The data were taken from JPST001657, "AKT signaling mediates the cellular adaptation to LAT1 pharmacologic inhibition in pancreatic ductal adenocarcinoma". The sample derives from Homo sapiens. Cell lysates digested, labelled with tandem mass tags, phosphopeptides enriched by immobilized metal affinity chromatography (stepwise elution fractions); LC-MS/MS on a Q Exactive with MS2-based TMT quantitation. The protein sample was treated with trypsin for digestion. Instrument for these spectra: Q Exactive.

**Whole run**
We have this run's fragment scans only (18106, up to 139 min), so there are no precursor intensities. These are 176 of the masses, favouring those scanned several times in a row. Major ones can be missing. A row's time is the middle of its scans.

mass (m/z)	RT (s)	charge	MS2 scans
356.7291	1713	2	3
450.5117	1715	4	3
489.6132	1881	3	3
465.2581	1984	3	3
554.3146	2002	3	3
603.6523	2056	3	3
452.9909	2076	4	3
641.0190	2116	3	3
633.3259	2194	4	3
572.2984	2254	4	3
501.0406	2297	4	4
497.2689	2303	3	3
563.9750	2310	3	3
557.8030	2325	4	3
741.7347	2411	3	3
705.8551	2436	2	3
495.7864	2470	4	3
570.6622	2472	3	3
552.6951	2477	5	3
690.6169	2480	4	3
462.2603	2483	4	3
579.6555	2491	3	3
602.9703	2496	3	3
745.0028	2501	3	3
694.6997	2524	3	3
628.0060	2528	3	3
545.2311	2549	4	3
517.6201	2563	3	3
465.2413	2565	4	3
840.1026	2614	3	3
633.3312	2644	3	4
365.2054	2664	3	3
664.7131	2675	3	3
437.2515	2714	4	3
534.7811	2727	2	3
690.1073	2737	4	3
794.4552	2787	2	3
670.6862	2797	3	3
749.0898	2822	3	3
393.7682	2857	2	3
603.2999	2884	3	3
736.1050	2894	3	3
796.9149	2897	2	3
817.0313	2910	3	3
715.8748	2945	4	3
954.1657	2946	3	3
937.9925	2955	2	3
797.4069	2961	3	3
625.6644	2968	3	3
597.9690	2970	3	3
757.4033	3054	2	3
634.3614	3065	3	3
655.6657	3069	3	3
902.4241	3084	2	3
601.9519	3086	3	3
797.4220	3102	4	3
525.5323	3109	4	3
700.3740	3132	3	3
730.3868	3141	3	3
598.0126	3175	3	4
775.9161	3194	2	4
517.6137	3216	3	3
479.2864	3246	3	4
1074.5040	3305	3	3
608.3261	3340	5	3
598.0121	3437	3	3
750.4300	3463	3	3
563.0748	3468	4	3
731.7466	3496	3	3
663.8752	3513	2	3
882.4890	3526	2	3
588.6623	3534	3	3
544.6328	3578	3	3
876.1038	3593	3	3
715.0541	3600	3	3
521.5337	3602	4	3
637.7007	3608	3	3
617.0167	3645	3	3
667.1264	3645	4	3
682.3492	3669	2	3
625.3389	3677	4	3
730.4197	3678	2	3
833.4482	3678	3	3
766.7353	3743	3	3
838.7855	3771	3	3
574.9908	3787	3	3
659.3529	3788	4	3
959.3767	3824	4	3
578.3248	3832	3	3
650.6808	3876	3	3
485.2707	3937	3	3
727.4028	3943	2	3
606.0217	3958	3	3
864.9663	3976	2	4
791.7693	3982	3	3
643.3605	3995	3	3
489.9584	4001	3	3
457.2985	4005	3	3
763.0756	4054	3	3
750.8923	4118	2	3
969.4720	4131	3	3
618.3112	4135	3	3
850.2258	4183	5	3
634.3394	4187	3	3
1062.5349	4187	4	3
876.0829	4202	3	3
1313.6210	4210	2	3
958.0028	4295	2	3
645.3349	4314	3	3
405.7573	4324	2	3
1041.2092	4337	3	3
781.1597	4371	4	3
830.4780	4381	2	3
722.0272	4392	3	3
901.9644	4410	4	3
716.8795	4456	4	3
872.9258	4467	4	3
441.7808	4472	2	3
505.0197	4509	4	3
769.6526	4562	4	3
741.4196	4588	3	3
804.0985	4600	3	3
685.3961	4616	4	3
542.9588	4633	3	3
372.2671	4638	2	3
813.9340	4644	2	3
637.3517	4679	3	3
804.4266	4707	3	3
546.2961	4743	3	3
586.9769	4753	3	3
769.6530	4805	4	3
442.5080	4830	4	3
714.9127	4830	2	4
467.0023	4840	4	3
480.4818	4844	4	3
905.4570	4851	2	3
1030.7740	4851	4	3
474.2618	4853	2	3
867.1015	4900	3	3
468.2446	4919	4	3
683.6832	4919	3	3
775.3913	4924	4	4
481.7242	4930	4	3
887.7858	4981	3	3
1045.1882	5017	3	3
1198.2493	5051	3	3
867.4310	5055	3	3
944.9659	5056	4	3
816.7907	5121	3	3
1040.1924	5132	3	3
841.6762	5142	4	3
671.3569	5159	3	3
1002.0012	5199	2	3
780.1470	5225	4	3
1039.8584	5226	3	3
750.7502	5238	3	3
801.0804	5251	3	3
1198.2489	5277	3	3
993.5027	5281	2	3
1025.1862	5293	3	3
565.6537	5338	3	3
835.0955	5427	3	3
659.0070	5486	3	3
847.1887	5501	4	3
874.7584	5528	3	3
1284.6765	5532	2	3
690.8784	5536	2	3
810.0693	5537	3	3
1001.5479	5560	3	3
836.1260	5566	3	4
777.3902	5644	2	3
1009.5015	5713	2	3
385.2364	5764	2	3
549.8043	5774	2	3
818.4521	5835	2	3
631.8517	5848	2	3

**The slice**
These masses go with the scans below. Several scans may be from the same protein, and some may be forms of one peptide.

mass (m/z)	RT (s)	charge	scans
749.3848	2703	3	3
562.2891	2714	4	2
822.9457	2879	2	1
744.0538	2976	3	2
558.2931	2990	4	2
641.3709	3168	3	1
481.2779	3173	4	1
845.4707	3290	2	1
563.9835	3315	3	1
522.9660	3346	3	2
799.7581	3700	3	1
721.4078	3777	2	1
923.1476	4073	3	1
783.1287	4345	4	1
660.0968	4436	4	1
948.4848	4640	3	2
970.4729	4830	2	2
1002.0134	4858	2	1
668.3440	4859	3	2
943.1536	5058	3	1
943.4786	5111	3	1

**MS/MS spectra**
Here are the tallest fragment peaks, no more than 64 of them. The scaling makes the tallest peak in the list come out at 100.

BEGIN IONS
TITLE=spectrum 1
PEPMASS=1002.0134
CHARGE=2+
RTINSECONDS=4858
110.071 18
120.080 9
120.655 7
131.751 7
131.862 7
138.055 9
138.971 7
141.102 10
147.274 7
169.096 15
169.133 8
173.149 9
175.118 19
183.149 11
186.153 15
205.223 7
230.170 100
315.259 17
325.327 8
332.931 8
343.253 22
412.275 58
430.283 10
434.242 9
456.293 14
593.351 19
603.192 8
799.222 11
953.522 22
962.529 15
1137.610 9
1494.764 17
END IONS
Top candidate: [+229.1629]-LS[+79.9663]PTFPESIEHPLAR
Chance of being right: 45%
Other candidates: [+229.1629]-LSPT[+79.9663]FPESIEHPLAR (30%); [+229.1629]-LSPTFPES[+79.9663]IEHPLAR (15%)
The peaks do not settle the modification site.
From: RNA-binding E3 ubiquitin-protein ligase MEX3C (MEX3C, Q5U5Q3)
Peak annotations (top candidate): 175.118 y1 +R | 456.293 y4 +PLA | 593.351 y5 +H | 343.253 b1 +[+229.1629]-L | 412.275 b2-H3PO4 | 315.259 a1 | 110.071 Imm-H | 120.080 Imm-F | 230.170 whole tag

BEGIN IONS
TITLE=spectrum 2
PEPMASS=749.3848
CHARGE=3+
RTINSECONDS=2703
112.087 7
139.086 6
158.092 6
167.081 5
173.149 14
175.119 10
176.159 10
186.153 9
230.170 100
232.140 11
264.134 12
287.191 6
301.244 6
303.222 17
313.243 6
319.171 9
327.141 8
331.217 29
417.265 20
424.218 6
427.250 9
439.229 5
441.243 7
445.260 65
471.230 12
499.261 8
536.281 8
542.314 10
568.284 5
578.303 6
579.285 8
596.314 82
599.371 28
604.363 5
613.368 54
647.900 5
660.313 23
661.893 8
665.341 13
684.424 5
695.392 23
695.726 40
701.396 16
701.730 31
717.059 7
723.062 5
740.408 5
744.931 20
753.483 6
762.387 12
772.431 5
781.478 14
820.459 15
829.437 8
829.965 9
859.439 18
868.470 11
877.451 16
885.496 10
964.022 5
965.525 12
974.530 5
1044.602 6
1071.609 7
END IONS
Top candidate: [+229.1629]-TNPPTQK[+229.1629]PPS[+79.9663]PPM[+15.9949]SGR
Chance of being right: 99%
From: Abl interactor 1 (ABI1, Q8IZP0)
Peak annotations: 175.119 y1 +R | 232.140 y2 +G | 319.171 y3 +S | 660.313 y6 +PPM[+15.9949] | 331.217 b1 +[+229.1629]-T | 445.260 b2 +N | 542.314 b3 +P | 740.408 b5 +PT | 868.470 b6 +Q | 613.368 b7(2+) +K[+229.1629] | 661.893 b8(2+) +P | 158.092 y1-NH3 | 499.261 y5-CH4SO | 596.314 y6-CH4SO | 427.250 b2-H2O | 604.363 b7-H2O(2+) | 744.931 b10-H3PO4(2+) | 303.222 a1 | 417.265 a2 | 424.218 int PPTQ | 684.424 int PTQK[+229.1629] | 781.478 int PPTQK[+229.1629] | 112.087 Imm-R-NH3 | 230.170 whole tag

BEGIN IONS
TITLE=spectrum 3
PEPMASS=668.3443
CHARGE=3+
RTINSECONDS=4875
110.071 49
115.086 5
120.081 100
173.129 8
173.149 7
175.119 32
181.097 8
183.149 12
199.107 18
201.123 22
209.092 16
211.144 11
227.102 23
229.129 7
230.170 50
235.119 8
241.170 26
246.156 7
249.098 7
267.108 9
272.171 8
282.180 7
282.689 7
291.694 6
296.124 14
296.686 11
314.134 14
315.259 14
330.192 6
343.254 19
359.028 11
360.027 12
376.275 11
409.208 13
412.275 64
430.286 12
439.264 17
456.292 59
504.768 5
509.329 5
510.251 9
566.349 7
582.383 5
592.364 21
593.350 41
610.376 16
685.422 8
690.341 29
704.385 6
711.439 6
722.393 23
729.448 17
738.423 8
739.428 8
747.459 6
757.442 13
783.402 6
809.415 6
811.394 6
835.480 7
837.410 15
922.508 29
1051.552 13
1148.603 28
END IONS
Top candidate: [+229.1629]-LS[+79.9663]PTFPESIEHPLAR
Chance of being right: 99%
From: RNA-binding E3 ubiquitin-protein ligase MEX3C (MEX3C, Q5U5Q3)
Peak annotations: 175.119 y1 +R | 246.156 y2 +A | 456.292 y4 +PL | 593.350 y5 +H | 722.393 y6 +E | 835.480 y7 +I | 922.508 y8 +S | 1051.552 y9 +E | 1148.603 y10 +P | 343.254 b1 +[+229.1629]-L | 510.251 b2 +S[+79.9663] | 229.129 y2-NH3 | 439.264 y4-NH3 | 704.385 y6-H2O | 412.275 b2-H3PO4 | 509.329 b3-H3PO4 | 610.376 b4-H3PO4 | 690.341 b4-H2O | 757.442 b5-H3PO4 | 837.410 b5-H2O | 315.259 a1 | 173.129 int SI-CO | 181.097 int PT-H2O | 183.149 int PL-CO | 199.107 int PT | 201.123 int SI | 209.092 int PE-H2O | 211.144 int PL | 227.102 int PE | 235.119 int HP | 249.098 int EH-H2O | 267.108 int EH | 282.180 int PLA | 296.124 int PES-H2O | 314.134 int PES | 110.071 Imm-H | 120.081 Imm-F | 230.170 whole tag

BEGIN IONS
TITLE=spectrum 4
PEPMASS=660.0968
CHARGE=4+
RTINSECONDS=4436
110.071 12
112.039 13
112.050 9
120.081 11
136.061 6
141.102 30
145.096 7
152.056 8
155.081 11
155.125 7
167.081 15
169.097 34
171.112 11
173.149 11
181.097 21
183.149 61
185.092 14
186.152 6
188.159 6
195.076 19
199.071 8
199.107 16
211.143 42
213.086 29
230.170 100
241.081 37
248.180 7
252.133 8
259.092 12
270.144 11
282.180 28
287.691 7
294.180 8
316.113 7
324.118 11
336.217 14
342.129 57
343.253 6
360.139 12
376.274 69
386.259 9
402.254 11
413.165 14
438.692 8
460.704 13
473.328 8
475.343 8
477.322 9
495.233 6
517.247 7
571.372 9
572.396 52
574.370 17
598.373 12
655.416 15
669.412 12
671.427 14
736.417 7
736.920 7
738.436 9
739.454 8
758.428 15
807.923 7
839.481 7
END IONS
Top candidate: no reliable match

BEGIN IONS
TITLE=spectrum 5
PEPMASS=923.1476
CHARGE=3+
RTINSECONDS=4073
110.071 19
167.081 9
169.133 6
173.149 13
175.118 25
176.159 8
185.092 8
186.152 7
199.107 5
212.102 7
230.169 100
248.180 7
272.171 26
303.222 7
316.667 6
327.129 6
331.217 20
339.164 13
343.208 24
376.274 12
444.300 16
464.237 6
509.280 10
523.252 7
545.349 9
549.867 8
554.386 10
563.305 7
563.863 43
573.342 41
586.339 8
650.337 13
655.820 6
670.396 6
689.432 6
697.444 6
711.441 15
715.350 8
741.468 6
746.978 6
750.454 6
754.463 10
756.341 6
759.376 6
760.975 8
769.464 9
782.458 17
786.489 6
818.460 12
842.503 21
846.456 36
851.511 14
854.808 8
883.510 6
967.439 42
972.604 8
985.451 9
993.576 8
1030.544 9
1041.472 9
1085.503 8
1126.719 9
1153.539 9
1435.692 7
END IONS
Top candidate: [+229.1629]-TLEPVK[+229.1629]PPTVPNDYM[+15.9949]TS[+79.9663]PAR
Chance of being right: 65%
Other candidates: [+229.1629]-TLEPVK[+229.1629]PPTVPNDY[+79.9663]M[+15.9949]TSPAR (25%); [+229.1629]-TLEPVK[+229.1629]PPTVPNDYM[+15.9949]T[+79.9663]SPAR (10%)
The peaks do not settle the modification site.
From: Abl interactor 1 (ABI1, Q8IZP0)
Peak annotations (top candidate): 175.118 y1 +R | 343.208 y3 +PA | 331.217 b1 +[+229.1629]-T | 444.300 b2 +L | 573.342 b3 +E | 670.396 b4 +P | 769.464 b5 +V | 1126.719 b6 +K[+229.1629] | 563.863 b6(2+) | 711.441 b9(2+) +PPT | 760.975 b10(2+) +V | 303.222 a1 | 545.349 a3 | 741.468 a5 | 327.129 int PND | 554.386 int PVK[+229.1629] | 230.169 whole tag

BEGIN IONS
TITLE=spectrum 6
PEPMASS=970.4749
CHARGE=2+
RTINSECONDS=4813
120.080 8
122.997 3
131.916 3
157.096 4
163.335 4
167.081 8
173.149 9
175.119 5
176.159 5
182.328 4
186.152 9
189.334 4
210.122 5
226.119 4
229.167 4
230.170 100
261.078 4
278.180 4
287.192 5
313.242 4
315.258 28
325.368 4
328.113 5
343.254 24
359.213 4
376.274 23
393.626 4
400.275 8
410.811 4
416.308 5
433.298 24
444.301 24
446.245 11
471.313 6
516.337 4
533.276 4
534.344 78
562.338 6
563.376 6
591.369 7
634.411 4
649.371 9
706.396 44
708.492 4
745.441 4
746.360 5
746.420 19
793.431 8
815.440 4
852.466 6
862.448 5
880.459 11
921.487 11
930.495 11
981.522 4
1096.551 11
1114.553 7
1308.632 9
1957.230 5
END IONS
Top candidate: unassigned

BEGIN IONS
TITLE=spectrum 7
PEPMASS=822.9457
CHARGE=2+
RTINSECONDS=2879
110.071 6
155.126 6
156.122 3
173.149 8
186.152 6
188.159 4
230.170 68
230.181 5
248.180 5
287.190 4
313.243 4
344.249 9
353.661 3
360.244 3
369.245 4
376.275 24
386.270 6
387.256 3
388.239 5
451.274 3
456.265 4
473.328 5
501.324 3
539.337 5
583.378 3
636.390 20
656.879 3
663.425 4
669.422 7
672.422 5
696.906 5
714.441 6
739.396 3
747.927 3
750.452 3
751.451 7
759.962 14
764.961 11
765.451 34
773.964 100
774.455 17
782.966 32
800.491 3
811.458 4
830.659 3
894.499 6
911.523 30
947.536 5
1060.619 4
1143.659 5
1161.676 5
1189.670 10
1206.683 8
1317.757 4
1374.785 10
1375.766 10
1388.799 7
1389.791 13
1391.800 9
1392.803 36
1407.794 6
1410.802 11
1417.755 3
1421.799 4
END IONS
Top candidate: [+229.1629]-GTLGRNT[+79.9663]PYK[+229.1629]
Chance of being right: 99%
From: Abl interactor 1 (ABI1, Q8IZP0)
Peak annotations: 376.275 y1 +K[+229.1629] | 539.337 y2 +Y | 636.390 y3 +P | 287.190 b1 +[+229.1629]-G | 388.239 b2 +T | 501.324 b3 +L | 714.441 b5 +GR | 811.458 b6-NH3 | 911.523 b7-H3PO4 | 456.265 b7-H3PO4(2+) | 360.244 a2 | 473.328 a3 | 230.170 whole tag

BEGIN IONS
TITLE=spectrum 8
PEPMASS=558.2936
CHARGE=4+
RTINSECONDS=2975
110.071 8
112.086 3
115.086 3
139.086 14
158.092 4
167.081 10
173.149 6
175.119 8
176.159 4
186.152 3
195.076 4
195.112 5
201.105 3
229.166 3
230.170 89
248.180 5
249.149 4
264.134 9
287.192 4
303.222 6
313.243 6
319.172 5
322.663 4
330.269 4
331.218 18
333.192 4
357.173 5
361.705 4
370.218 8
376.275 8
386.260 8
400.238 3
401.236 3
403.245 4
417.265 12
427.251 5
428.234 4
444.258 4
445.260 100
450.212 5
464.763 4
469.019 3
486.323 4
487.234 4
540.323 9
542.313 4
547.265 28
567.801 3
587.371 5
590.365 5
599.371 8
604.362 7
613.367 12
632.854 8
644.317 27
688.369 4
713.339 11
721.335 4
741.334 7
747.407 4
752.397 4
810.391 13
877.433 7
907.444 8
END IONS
Against scan 2, this peptide measures about 15.99 Da lighter. Recurring here: scan 2's b1, b2, b3, b7(2+), y1 and y3. Shifted by that mass: scan 2's y6 to 644.317.
Top candidate: [+229.1629]-TNPPTQK[+229.1629]PPS[+79.9663]PPMSGR
Chance of being right: 99%
From: Abl interactor 1 (ABI1, Q8IZP0)
Peak annotations: 175.119 y1 +R | 319.172 y3 +SG | 450.212 y4 +M | 547.265 y5 +P | 644.317 y6 +P | 322.663 y6(2+) | 331.218 b1 +[+229.1629]-T | 445.260 b2 +N | 542.313 b3 +P | 613.367 b7(2+) | 158.092 y1-NH3 | 713.339 y7-H3PO4 | 357.173 y7-H3PO4(2+) | 810.391 y8-H3PO4 | 907.444 y9-H3PO4 | 632.854 y10-H3PO4(2+) | 747.407 y12-H3PO4(2+) | 427.251 b2-H2O | 428.234 b2-NH3 | 604.362 b7-H2O(2+) | 303.222 a1 | 417.265 a2 | 195.112 int PP | 486.323 int QK[+229.1629] | 587.371 int TQK[+229.1629] | 112.086 Imm-R-NH3 | 230.170 whole tag

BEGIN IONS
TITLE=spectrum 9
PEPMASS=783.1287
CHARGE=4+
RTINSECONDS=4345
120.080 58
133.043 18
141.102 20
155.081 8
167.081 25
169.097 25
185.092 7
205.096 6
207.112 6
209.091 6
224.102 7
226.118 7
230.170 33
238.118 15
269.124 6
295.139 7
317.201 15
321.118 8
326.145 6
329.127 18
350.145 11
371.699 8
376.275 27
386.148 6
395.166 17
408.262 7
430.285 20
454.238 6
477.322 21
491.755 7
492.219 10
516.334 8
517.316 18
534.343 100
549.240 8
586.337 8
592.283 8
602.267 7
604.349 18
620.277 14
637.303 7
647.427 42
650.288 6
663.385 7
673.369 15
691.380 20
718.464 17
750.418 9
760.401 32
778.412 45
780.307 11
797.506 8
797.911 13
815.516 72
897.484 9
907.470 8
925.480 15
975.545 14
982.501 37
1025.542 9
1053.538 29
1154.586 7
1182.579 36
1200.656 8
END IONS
Top candidate: [+229.1629]-SISSSSFGAEPSAPGGGGS[+79.9663]PGAC[+57.0215]PALGTK[+229.1629]
Chance of being right: 95%
Other candidates: [+229.1629]-SISSSSFGAEPS[+79.9663]APGGGGSPGAC[+57.0215]PALGTK[+229.1629] (5%)
The peaks do not settle the modification site.
From: Reticulon-3 (RTN3, O95197)
Peak annotations (top candidate): 376.275 y1 +K[+229.1629] | 477.322 y2 +T | 534.343 y3 +G | 647.427 y4 +L | 718.464 y5 +A | 815.516 y6 +P | 408.262 y6(2+) | 975.545 y7 +C[+57.0215] | 1200.656 y10 +PGA | 317.201 b1 +[+229.1629]-S | 430.285 b2 +I | 517.316 b3 +S | 604.349 b4 +S | 691.380 b5 +S | 778.412 b6 +S | 925.480 b7 +F | 982.501 b8 +G | 1053.538 b9 +A | 1182.579 b10 +E | 516.334 y3-H2O | 797.506 y6-H2O | 797.911 y16-H3PO4(2+) | 586.337 b4-H2O | 673.369 b5-H2O | 760.401 b6-H2O | 907.470 b7-H2O | 663.385 a5 | 750.418 a6 | 897.484 a7 | 1025.542 a9 | 1154.586 a10 | 141.102 int AP-CO | 155.081 int PG | 167.081 int PS-H2O | 169.097 int AP | 185.092 int PS | 205.096 int FG | 226.118 int APG | 269.124 int PGGG | 326.145 int PGGGG | 329.127 int AC[+57.0215]P | 386.148 int PGAC[+57.0215] | 120.080 Imm-F | 133.043 Imm-C(cam) | 230.170 whole tag

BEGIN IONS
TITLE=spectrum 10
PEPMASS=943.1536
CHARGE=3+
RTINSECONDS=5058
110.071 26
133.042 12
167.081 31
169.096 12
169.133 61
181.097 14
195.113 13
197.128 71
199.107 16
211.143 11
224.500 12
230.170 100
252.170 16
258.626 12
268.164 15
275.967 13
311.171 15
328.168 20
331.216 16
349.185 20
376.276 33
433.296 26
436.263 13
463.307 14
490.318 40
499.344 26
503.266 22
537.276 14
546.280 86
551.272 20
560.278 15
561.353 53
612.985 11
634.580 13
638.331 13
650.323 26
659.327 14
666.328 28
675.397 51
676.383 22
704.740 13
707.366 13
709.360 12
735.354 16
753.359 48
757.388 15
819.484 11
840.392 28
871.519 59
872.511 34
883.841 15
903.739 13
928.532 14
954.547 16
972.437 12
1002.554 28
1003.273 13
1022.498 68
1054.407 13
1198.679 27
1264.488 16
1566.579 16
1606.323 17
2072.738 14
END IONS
Top candidate: [+229.1629]-EGSYSSLS[+79.9663]PPTLTPVMPVNAGGK[+229.1629]
Chance of being right: 98%
From: Probable JmjC domain-containing histone demethylation protein 2C (JMJD1C, Q15652)
Peak annotations: 376.276 y1 +K[+229.1629] | 433.296 y2 +G | 490.318 y3 +G | 561.353 y4 +A | 675.397 y5 +N | 871.519 y7 +PV | 436.263 y7(2+) | 1002.554 y8 +M | 1198.679 y10 +PV | 503.266 b3 +[+229.1629]-EGS | 666.328 b4 +Y | 753.359 b5 +S | 840.392 b6 +S | 735.354 b5-H2O | 1022.498 b8-H3PO4 | 331.216 a1 | 638.331 a4 | 311.171 int PVN | 328.168 int PVM | 230.170 whole tag

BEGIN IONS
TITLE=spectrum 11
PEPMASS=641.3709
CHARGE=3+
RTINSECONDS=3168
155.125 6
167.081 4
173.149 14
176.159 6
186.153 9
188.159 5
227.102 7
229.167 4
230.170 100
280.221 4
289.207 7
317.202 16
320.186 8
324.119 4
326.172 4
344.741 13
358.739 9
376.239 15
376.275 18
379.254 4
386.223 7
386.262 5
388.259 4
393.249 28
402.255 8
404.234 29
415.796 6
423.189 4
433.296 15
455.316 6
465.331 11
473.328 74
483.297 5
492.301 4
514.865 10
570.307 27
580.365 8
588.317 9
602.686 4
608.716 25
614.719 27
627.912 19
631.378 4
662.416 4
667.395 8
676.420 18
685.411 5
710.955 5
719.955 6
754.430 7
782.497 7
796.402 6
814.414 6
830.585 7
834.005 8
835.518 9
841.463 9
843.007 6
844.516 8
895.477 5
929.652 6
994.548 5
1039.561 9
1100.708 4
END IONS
Top candidate: [+229.1629]-SSPS[+79.9663]PEVVK[+229.1629]PK[+229.1629]
Chance of being right: 98%
From: Probable JmjC domain-containing histone demethylation protein 2C (JMJD1C, Q15652)
Peak annotations: 376.275 y1 +K[+229.1629] | 473.328 y2 +P | 830.585 y3 +K[+229.1629] | 415.796 y3(2+) | 929.652 y4 +V | 465.331 y4(2+) | 514.865 y5(2+) +V | 627.912 y7(2+) +PE | 317.202 b1 +[+229.1629]-S | 404.234 b2 +S | 455.316 y2-H2O | 710.955 y9-H3PO4(2+) | 386.223 b2-H2O | 570.307 b4-H3PO4 | 796.402 b6-H3PO4 | 895.477 b7-H3PO4 | 994.548 b8-H3PO4 | 289.207 a1 | 376.239 a2 | 608.716 p-H3PO4(3+) | 227.102 int PE | 326.172 int PEV | 782.497 int PEVVK[+229.1629] | 230.170 whole tag

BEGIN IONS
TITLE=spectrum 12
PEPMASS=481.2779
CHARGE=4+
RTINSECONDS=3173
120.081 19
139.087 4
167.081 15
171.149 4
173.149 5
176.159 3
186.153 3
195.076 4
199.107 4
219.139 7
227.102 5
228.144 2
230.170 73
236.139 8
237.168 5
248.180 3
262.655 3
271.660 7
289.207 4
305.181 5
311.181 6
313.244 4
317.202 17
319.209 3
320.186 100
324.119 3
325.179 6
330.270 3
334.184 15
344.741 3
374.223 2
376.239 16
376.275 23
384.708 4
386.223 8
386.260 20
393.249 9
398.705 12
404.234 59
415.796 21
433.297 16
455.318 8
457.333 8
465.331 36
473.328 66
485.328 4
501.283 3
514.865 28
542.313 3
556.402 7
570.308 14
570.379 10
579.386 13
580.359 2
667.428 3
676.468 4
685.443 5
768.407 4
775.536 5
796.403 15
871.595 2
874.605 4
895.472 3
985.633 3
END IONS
Same neutral mass as scan 11, at another charge and at about the same time. Shared peaks include scan 11's b1, b2, y1, y2, y3(2+), y4(2+) and y5(2+).
Top candidate: [+229.1629]-SSPS[+79.9663]PEVVK[+229.1629]PK[+229.1629]
Chance of being right: 99%
From: Probable JmjC domain-containing histone demethylation protein 2C (JMJD1C, Q15652)
Peak annotations: 376.275 y1 +K[+229.1629] | 473.328 y2 +P | 237.168 y2(2+) | 415.796 y3(2+) +K[+229.1629] | 465.331 y4(2+) +V | 514.865 y5(2+) +V | 579.386 y6(2+) +E | 317.202 b1 +[+229.1629]-S | 404.234 b2 +S | 501.283 b3 +P | 455.318 y2-H2O | 570.379 y6-H2O(2+) | 386.223 b2-H2O | 570.308 b4-H3PO4 | 796.403 b6-H3PO4 | 895.472 b7-H3PO4 | 289.207 a1 | 376.239 a2 | 199.107 int PE-CO | 227.102 int PE | 457.333 int VK[+229.1629] | 556.402 int VVK[+229.1629] | 685.443 int EVVK[+229.1629] | 230.170 whole tag

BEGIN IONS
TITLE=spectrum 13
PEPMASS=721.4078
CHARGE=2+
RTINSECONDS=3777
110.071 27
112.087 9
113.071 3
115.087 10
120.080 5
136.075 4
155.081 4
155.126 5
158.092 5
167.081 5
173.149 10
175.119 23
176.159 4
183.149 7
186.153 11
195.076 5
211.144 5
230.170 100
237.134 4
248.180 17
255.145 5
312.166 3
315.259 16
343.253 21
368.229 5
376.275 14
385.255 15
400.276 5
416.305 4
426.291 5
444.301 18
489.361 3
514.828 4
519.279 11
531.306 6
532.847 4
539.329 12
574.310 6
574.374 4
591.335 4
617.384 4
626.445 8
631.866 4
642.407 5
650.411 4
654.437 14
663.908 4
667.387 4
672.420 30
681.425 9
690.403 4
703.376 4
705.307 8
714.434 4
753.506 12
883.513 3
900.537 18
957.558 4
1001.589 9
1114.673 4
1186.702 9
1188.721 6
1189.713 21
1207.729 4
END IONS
Top candidate: [+229.1629]-LTPIVHS[+79.9663]PLR
Chance of being right: 99%
From: Apoptosis-stimulating of p53 protein 1 (PPP1R13B, Q96KQ4)
Peak annotations: 175.119 y1 +R | 385.255 y3 +PL | 343.253 b1 +[+229.1629]-L | 444.301 b2 +T | 654.437 b4 +PI | 753.506 b5 +V | 158.092 y1-NH3 | 368.229 y3-NH3 | 591.335 y5-H3PO4 | 690.403 y6-H3PO4 | 900.537 y8-H3PO4 | 1001.589 y9-H3PO4 | 426.291 b2-H2O | 315.259 a1 | 416.305 a2 | 626.445 a4 | 672.420 p-H3PO4(2+) | 110.071 Imm-H | 112.087 Imm-R-NH3 | 230.170 whole tag

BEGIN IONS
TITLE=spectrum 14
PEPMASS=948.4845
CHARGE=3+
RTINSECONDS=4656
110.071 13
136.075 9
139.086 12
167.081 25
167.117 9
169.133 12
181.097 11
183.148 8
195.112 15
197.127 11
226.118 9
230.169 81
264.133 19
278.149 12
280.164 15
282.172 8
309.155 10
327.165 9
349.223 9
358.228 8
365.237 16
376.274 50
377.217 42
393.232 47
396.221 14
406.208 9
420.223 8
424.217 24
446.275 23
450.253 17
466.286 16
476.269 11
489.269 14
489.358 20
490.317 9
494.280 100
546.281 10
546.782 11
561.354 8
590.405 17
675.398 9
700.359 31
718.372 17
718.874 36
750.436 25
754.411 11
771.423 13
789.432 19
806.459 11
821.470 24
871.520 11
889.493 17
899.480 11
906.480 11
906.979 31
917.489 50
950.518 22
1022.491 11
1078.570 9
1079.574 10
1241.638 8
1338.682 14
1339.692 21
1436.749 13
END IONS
Top candidate: [+229.1629]-EGSYS[+79.9663]SLSPPTLTPVM[+15.9949]PVNAGGK[+229.1629]
Chance of being right: 35%
Other candidates: [+229.1629]-EGSYSS[+79.9663]LSPPTLTPVM[+15.9949]PVNAGGK[+229.1629] (15%); [+229.1629]-EGS[+79.9663]YSSLSPPTLTPVM[+15.9949]PVNAGGK[+229.1629] (15%); [+229.1629]-EGSYSSLS[+79.9663]PPTLTPVM[+15.9949]PVNAGGK[+229.1629] (10%)
The peaks do not settle the modification site.
From: Probable JmjC domain-containing histone demethylation protein 2C (JMJD1C, Q15652), if the peptide is right
Peak annotations (top candidate): 376.274 y1 +K[+229.1629] | 490.317 y3 +GG | 561.354 y4 +A | 675.398 y5 +N | 871.520 y7 +PV | 1022.491 b8-H3PO4 | 136.075 Imm-Y | 230.169 whole tag

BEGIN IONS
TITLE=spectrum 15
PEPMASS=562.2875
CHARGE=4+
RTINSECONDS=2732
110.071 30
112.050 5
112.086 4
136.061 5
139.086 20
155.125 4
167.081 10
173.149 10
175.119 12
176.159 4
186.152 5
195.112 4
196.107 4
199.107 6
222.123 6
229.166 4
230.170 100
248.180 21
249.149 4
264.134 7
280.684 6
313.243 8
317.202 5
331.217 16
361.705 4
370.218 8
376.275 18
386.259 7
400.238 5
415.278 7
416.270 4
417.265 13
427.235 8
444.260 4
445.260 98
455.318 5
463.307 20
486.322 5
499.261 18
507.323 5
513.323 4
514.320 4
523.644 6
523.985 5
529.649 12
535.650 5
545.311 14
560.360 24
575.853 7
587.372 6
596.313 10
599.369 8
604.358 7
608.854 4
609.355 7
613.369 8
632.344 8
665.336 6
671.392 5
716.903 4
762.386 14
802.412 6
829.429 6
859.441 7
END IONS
The same neutral mass as scan 2, at another charge and at about the same time. The peaks in common include that scan's b1, b2, b7(2+) and y1.
Top candidate: [+229.1629]-TNPPTQK[+229.1629]PPS[+79.9663]PPM[+15.9949]SGR
Chance of being right: 75%
Other candidates: [+229.1629]-TNPPTQK[+229.1629]PPSPPM[+15.9949]S[+79.9663]GR (10%)
The peaks do not settle the modification site.
From: Abl interactor 1 (ABI1, Q8IZP0)
Peak annotations (top candidate): 175.119 y1 +R | 331.217 b1 +[+229.1629]-T | 445.260 b2 +N | 613.369 b7(2+) | 499.261 y5-CH4SO | 596.313 y6-CH4SO | 604.358 b7-H2O(2+) | 417.265 a2 | 514.320 a3 | 587.372 int TQK[+229.1629] | 112.086 Imm-R-NH3 | 230.170 whole tag

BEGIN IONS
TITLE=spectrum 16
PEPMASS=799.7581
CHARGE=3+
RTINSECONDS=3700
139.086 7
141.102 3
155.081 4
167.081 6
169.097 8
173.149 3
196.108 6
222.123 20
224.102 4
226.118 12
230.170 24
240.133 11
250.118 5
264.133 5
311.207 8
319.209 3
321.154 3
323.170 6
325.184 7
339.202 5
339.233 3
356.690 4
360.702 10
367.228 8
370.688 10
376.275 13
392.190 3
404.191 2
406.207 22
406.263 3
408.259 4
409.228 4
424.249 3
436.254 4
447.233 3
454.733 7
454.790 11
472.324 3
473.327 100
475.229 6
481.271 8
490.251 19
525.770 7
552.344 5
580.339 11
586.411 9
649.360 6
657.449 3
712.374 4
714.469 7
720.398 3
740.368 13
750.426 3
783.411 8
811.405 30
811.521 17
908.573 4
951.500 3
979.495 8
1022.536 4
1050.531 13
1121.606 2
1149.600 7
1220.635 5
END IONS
Top candidate: [+229.1629]-HGGVC[+57.0215]APAAVAT[+79.9663]SPPGAIPK[+229.1629] isolated at M+1
Chance of being right: 90%
From: Transforming acidic coiled-coil-containing protein 3 (TACC3, Q9Y6A5)
Peak annotations: 376.275 y1 +K[+229.1629] | 473.327 y2 +P | 586.411 y3 +I | 657.449 y4 +A | 714.469 y5 +G | 811.521 y6 +P | 406.263 y6(2+) | 908.573 y7 +P | 454.790 y7(2+) | 367.228 b1 +[+229.1629]-H | 424.249 b2 +G | 481.271 b3 +G | 580.339 b4 +V | 740.368 b5 +C[+57.0215] | 370.688 b5(2+) | 811.405 b6 +A | 406.207 b6(2+) | 454.733 b7(2+) +P | 979.495 b8 +A | 490.251 b8(2+) | 1050.531 b9 +A | 525.770 b9(2+) | 1149.600 b10 +V | 1220.635 b11 +A | 339.233 a1 | 552.344 a4 | 712.374 a5 | 783.411 a6 | 951.500 a8 | 1022.536 a9 | 1121.606 a10 | 141.102 int AP-CO | 155.081 int PG | 169.097 int AP | 226.118 int PGA | 240.133 int APA | 323.170 int PPGA | 339.202 int PAAV | 436.254 int PPGAI | 230.170 whole tag

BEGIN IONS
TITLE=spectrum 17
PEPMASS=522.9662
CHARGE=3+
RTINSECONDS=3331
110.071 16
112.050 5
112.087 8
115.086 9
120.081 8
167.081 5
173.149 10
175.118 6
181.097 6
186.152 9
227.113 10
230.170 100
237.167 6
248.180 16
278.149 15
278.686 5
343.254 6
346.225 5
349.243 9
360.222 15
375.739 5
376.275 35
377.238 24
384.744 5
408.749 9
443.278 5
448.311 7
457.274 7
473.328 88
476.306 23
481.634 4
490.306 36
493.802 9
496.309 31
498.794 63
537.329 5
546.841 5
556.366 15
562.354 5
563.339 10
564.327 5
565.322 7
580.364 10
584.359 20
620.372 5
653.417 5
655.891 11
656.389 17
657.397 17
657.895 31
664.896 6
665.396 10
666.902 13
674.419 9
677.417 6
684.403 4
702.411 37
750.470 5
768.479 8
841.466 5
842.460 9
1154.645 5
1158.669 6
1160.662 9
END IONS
Top candidate: [+229.1629]-FVSRPPT[+79.9663]PK[+229.1629]
Chance of being right: 99%
From: Probable JmjC domain-containing histone demethylation protein 2C (JMJD1C, Q15652)
Peak annotations: 376.275 y1 +K[+229.1629] | 473.328 y2 +P | 237.167 y2(2+) | 377.238 b1 +[+229.1629]-F | 476.306 b2 +V | 563.339 b3 +S | 360.222 b4(2+) +R | 408.749 b5(2+) +P | 457.274 b6(2+) +P | 556.366 y3-H3PO4 | 278.686 y3-H3PO4(2+) | 653.417 y4-H3PO4 | 750.470 y5-H3PO4 | 375.739 y5-H3PO4(2+) | 546.841 y8-H3PO4(2+) | 702.411 b4-NH3 | 498.794 b7-H3PO4(2+) | 349.243 a1 | 448.311 a2 | 490.306 p-H3PO4(3+) | 112.087 Imm-R-NH3 | 120.081 Imm-F | 230.170 whole tag

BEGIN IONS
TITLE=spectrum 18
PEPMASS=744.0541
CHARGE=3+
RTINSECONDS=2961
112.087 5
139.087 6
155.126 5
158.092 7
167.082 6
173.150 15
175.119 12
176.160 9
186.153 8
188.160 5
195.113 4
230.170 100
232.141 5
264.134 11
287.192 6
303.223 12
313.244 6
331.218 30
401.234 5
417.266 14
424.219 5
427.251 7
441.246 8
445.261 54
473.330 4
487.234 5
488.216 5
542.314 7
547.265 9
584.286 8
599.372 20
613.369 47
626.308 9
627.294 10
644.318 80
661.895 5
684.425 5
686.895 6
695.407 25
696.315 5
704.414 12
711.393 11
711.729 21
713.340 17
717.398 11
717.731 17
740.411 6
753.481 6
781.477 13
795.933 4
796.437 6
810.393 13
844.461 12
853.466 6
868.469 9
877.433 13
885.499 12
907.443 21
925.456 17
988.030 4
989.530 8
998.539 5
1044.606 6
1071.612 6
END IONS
The same neutral mass as scan 8, in a different charge state and at about the same time. Shared peaks include that scan's b1, b2, b3, b7(2+), y1, y5 and y6.
Top candidate: [+229.1629]-TNPPTQK[+229.1629]PPS[+79.9663]PPMSGR
Chance of being right: 99%
From: Abl interactor 1 (ABI1, Q8IZP0)
Peak annotations: 175.119 y1 +R | 232.141 y2 +G | 547.265 y5 +PMS | 644.318 y6 +P | 331.218 b1 +[+229.1629]-T | 445.261 b2 +N | 542.314 b3 +P | 740.411 b5 +PT | 868.469 b6 +Q | 613.369 b7(2+) +K[+229.1629] | 661.895 b8(2+) +P | 158.092 y1-NH3 | 626.308 y6-H2O | 627.294 y6-NH3 | 713.340 y7-H3PO4 | 810.393 y8-H3PO4 | 907.443 y9-H3PO4 | 795.933 y13-H3PO4(2+) | 844.461 y14-H3PO4(2+) | 427.251 b2-H2O | 303.223 a1 | 417.266 a2 | 711.393 p-H3PO4(3+) | 195.113 int PP | 424.219 int PPTQ | 684.425 int PTQK[+229.1629] | 781.477 int PPTQK[+229.1629] | 112.087 Imm-R-NH3 | 230.170 whole tag | 711.729 p-H3PO4(3+) M+1 | 796.437 y13-H3PO4(2+) M+1

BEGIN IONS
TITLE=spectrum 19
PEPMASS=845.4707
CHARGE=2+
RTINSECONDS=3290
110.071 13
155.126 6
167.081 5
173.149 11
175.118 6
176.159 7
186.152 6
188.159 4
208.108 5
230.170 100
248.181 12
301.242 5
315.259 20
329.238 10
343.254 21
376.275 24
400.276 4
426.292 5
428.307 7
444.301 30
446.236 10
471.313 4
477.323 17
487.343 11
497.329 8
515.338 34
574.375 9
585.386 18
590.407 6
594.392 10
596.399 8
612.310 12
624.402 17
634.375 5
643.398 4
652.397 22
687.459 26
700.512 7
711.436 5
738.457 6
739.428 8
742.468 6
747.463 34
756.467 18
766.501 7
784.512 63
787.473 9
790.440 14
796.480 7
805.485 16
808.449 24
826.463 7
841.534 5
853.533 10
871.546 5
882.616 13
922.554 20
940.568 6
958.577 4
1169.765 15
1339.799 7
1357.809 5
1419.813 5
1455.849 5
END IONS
Top candidate: [+229.1629]-ITAHSS[+79.9663]PPLTK[+229.1629]
Chance of being right: 98%
From: Probable JmjC domain-containing histone demethylation protein 2C (JMJD1C, Q15652)
Peak annotations: 376.275 y1 +K[+229.1629] | 477.323 y2 +T | 590.407 y3 +L | 687.459 y4 +P | 784.512 y5 +P | 343.254 b1 +[+229.1629]-I | 444.301 b2 +T | 515.338 b3 +A | 652.397 b4 +H | 739.428 b5 +S | 766.501 y5-H2O | 853.533 y6-H3PO4 | 940.568 y7-H3PO4 | 426.292 b2-H2O | 497.329 b3-H2O | 808.449 b6-H3PO4 | 315.259 a1 | 487.343 a3 | 624.402 a4 | 711.436 a5 | 796.480 p-H3PO4(2+) | 110.071 Imm-H | 230.170 whole tag

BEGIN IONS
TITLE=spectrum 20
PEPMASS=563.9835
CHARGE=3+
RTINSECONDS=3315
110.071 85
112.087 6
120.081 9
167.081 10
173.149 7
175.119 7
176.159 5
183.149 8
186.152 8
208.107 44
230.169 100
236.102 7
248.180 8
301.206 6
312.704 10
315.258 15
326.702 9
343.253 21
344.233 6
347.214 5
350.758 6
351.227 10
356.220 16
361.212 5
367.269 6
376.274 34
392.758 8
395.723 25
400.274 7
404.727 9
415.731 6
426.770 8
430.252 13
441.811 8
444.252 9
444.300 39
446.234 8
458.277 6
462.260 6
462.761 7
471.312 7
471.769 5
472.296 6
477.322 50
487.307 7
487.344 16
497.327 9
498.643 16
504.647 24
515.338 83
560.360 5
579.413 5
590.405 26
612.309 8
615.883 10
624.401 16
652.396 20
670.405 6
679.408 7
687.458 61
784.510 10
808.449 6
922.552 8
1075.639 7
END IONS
Same neutral mass as scan 19, in a different charge state and at about the same time. A modification may sit on another residue here, which would move the fragments between the two sites. Recurring here: that scan's b2, b3, b4, y1, y2, y3, y4 and y5.
Top candidate: [+229.1629]-ITAHS[+79.9663]SPPLTK[+229.1629]
Chance of being right: 80%
Other candidates: [+229.1629]-ITAHSS[+79.9663]PPLTK[+229.1629] (20%)
The peaks do not settle the modification site.
From: Probable JmjC domain-containing histone demethylation protein 2C (JMJD1C, Q15652)
Peak annotations (top candidate): 376.274 y1 +K[+229.1629] | 477.322 y2 +T | 590.405 y3 +L | 687.458 y4 +P | 344.233 y4(2+) | 784.510 y5 +P | 392.758 y5(2+) | 343.253 b1 +[+229.1629]-I | 444.300 b2 +T | 515.338 b3 +A | 652.396 b4 +H | 326.702 b4(2+) | 497.327 b3-H2O | 361.212 b5-H3PO4(2+) | 808.449 b6-H3PO4 | 404.727 b6-H3PO4(2+) | 315.258 a1 | 487.344 a3 | 624.401 a4 | 110.071 Imm-H | 230.169 whole tag

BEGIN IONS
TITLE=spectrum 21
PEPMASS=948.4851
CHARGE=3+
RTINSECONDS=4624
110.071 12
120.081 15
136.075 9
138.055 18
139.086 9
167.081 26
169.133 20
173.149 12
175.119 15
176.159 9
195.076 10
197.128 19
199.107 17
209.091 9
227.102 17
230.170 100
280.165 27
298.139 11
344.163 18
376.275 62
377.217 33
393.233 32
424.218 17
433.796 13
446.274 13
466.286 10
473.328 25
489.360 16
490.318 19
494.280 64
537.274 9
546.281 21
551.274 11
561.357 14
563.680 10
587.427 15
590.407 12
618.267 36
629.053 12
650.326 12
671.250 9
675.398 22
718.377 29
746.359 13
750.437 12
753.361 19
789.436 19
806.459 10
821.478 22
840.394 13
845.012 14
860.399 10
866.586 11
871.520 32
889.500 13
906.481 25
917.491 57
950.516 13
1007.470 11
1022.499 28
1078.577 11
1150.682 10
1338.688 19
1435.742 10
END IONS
Relative to scan 10, this peptide measures about 15.99 Da heavier. Recurring here: that scan's b5, b6, y1, y3, y4, y5 and y7.
Top candidate: [+229.1629]-EGSYSSLS[+79.9663]PPTLTPVM[+15.9949]PVNAGGK[+229.1629]
Chance of being right: 80%
Other candidates: [+229.1629]-EGSYSSLSPPTLT[+79.9663]PVM[+15.9949]PVNAGGK[+229.1629] (5%)
The peaks do not settle the modification site.
From: Probable JmjC domain-containing histone demethylation protein 2C (JMJD1C, Q15652)
Peak annotations (top candidate): 376.275 y1 +K[+229.1629] | 490.318 y3 +GG | 561.357 y4 +A | 675.398 y5 +N | 871.520 y7 +PV | 753.361 b5 | 840.394 b6 +S | 1150.682 y10-CH4SO | 1022.499 b8-H3PO4 | 136.075 Imm-Y | 230.170 whole tag

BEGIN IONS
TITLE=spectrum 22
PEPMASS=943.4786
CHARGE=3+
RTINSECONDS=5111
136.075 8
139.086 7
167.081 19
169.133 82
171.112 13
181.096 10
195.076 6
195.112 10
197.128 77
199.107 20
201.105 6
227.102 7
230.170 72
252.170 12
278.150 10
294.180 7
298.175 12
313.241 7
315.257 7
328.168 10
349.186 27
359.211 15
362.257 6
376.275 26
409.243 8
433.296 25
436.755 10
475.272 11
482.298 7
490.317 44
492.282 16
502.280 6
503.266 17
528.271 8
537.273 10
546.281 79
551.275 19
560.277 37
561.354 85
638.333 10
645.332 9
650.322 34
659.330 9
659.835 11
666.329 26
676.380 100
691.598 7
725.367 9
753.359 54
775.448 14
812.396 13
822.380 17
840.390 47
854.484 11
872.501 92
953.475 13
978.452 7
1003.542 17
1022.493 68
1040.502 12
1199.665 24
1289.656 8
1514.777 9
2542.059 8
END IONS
Against scan 10, this peptide measures about 0.98 Da heavier. Recurring here: scan 10's b3, b4, b5, b6, y1, y2, y3 and y4. Shifted by that mass, divided by the ion's charge: that scan's y5 to 676.380, y7 to 872.501, y7(2+) to 436.755, y8 to 1003.542, y10 to 1199.665.
Top candidate: [+229.1629]-EGSYSSLSPPT[+79.9663]LTPVMPVN[+0.9840]AGGK[+229.1629]
Chance of being right: 90%
From: Probable JmjC domain-containing histone demethylation protein 2C (JMJD1C, Q15652)
Peak annotations: 376.275 y1 +K[+229.1629] | 433.296 y2 +G | 490.317 y3 +G | 561.354 y4 +A | 676.380 y5 +N[+0.9840] | 775.448 y6 +V | 872.501 y7 +P | 436.755 y7(2+) | 1003.542 y8 +M | 502.280 y8(2+) | 1199.665 y10 +PV | 359.211 b1 +[+229.1629]-E | 503.266 b3 +GS | 666.329 b4 +Y | 753.359 b5 +S | 840.390 b6 +S | 953.475 b7 +L | 1040.502 b8 +S | 822.380 b6-H2O | 1022.493 b8-H2O | 475.272 a3 | 638.333 a4 | 725.367 a5 | 812.396 a6 | 169.133 int PV-CO | 171.112 int TP-CO | 181.096 int TP-H2O | 195.112 int PP | 197.128 int PV | 199.107 int TP | 298.175 int LSP | 328.168 int PVM | 136.075 Imm-Y | 230.170 whole tag

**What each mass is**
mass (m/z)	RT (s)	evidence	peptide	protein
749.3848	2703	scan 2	[+229.1629]-TNPPTQK[+229.1629]PPS[+79.9663]PPM[+15.9949]SGR	ABI1
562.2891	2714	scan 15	[+229.1629]-TNPPTQK[+229.1629]PPS[+79.9663]PPM[+15.9949]SGR (site uncertain)	ABI1
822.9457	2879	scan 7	[+229.1629]-GTLGRNT[+79.9663]PYK[+229.1629]	ABI1
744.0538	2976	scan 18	[+229.1629]-TNPPTQK[+229.1629]PPS[+79.9663]PPMSGR	ABI1
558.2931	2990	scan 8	[+229.1629]-TNPPTQK[+229.1629]PPS[+79.9663]PPMSGR	ABI1
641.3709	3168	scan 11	[+229.1629]-SSPS[+79.9663]PEVVK[+229.1629]PK[+229.1629]	JMJD1C
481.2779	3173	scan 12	[+229.1629]-SSPS[+79.9663]PEVVK[+229.1629]PK[+229.1629]	JMJD1C
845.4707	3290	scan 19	[+229.1629]-ITAHSS[+79.9663]PPLTK[+229.1629]	JMJD1C
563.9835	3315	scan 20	[+229.1629]-ITAHS[+79.9663]SPPLTK[+229.1629] (site uncertain)	JMJD1C
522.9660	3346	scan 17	[+229.1629]-FVSRPPT[+79.9663]PK[+229.1629]	JMJD1C
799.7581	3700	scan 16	[+229.1629]-HGGVC[+57.0215]APAAVAT[+79.9663]SPPGAIPK[+229.1629] isolated at M+1	TACC3
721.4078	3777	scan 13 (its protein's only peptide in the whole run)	[+229.1629]-LTPIVHS[+79.9663]PLR	PPP1R13B (rests on one peptide)
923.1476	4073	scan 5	[+229.1629]-TLEPVK[+229.1629]PPTVPNDYM[+15.9949]TS[+79.9663]PAR (site uncertain)	ABI1
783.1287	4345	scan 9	[+229.1629]-SISSSSFGAEPSAPGGGGS[+79.9663]PGAC[+57.0215]PALGTK[+229.1629] (site uncertain)	RTN3
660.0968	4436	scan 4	unknown	-
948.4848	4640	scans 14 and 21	[+229.1629]-EGSYSSLS[+79.9663]PPTLTPVM[+15.9949]PVNAGGK[+229.1629] (site uncertain)	JMJD1C
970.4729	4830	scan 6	unknown	-
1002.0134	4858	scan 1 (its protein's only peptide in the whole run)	[+229.1629]-LS[+79.9663]PTFPESIEHPLAR (site uncertain)	MEX3C (rests on one peptide)
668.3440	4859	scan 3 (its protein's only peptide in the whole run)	[+229.1629]-LS[+79.9663]PTFPESIEHPLAR	MEX3C (rests on one peptide)
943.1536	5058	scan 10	[+229.1629]-EGSYSSLS[+79.9663]PPTLTPVMPVNAGGK[+229.1629]	JMJD1C
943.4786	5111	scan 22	[+229.1629]-EGSYSSLSPPT[+79.9663]LTPVMPVN[+0.9840]AGGK[+229.1629]	JMJD1C

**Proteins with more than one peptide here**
- Scans 2, 5, 7, 8, 15 and 18: 3 peptides of Abl interactor 1 (ABI1, Q8IZP0). These scans cover residues 174-219 of its 508 residues.
- Scans 10, 11, 12, 17, 19, 20, 21 and 22: 4 peptides of Probable JmjC domain-containing histone demethylation protein 2C (JMJD1C, Q15652). These scans cover residues 499-507, 638-648, 938-948 and 1221-1243 of its 2540 residues. Scan 14 may belong here too.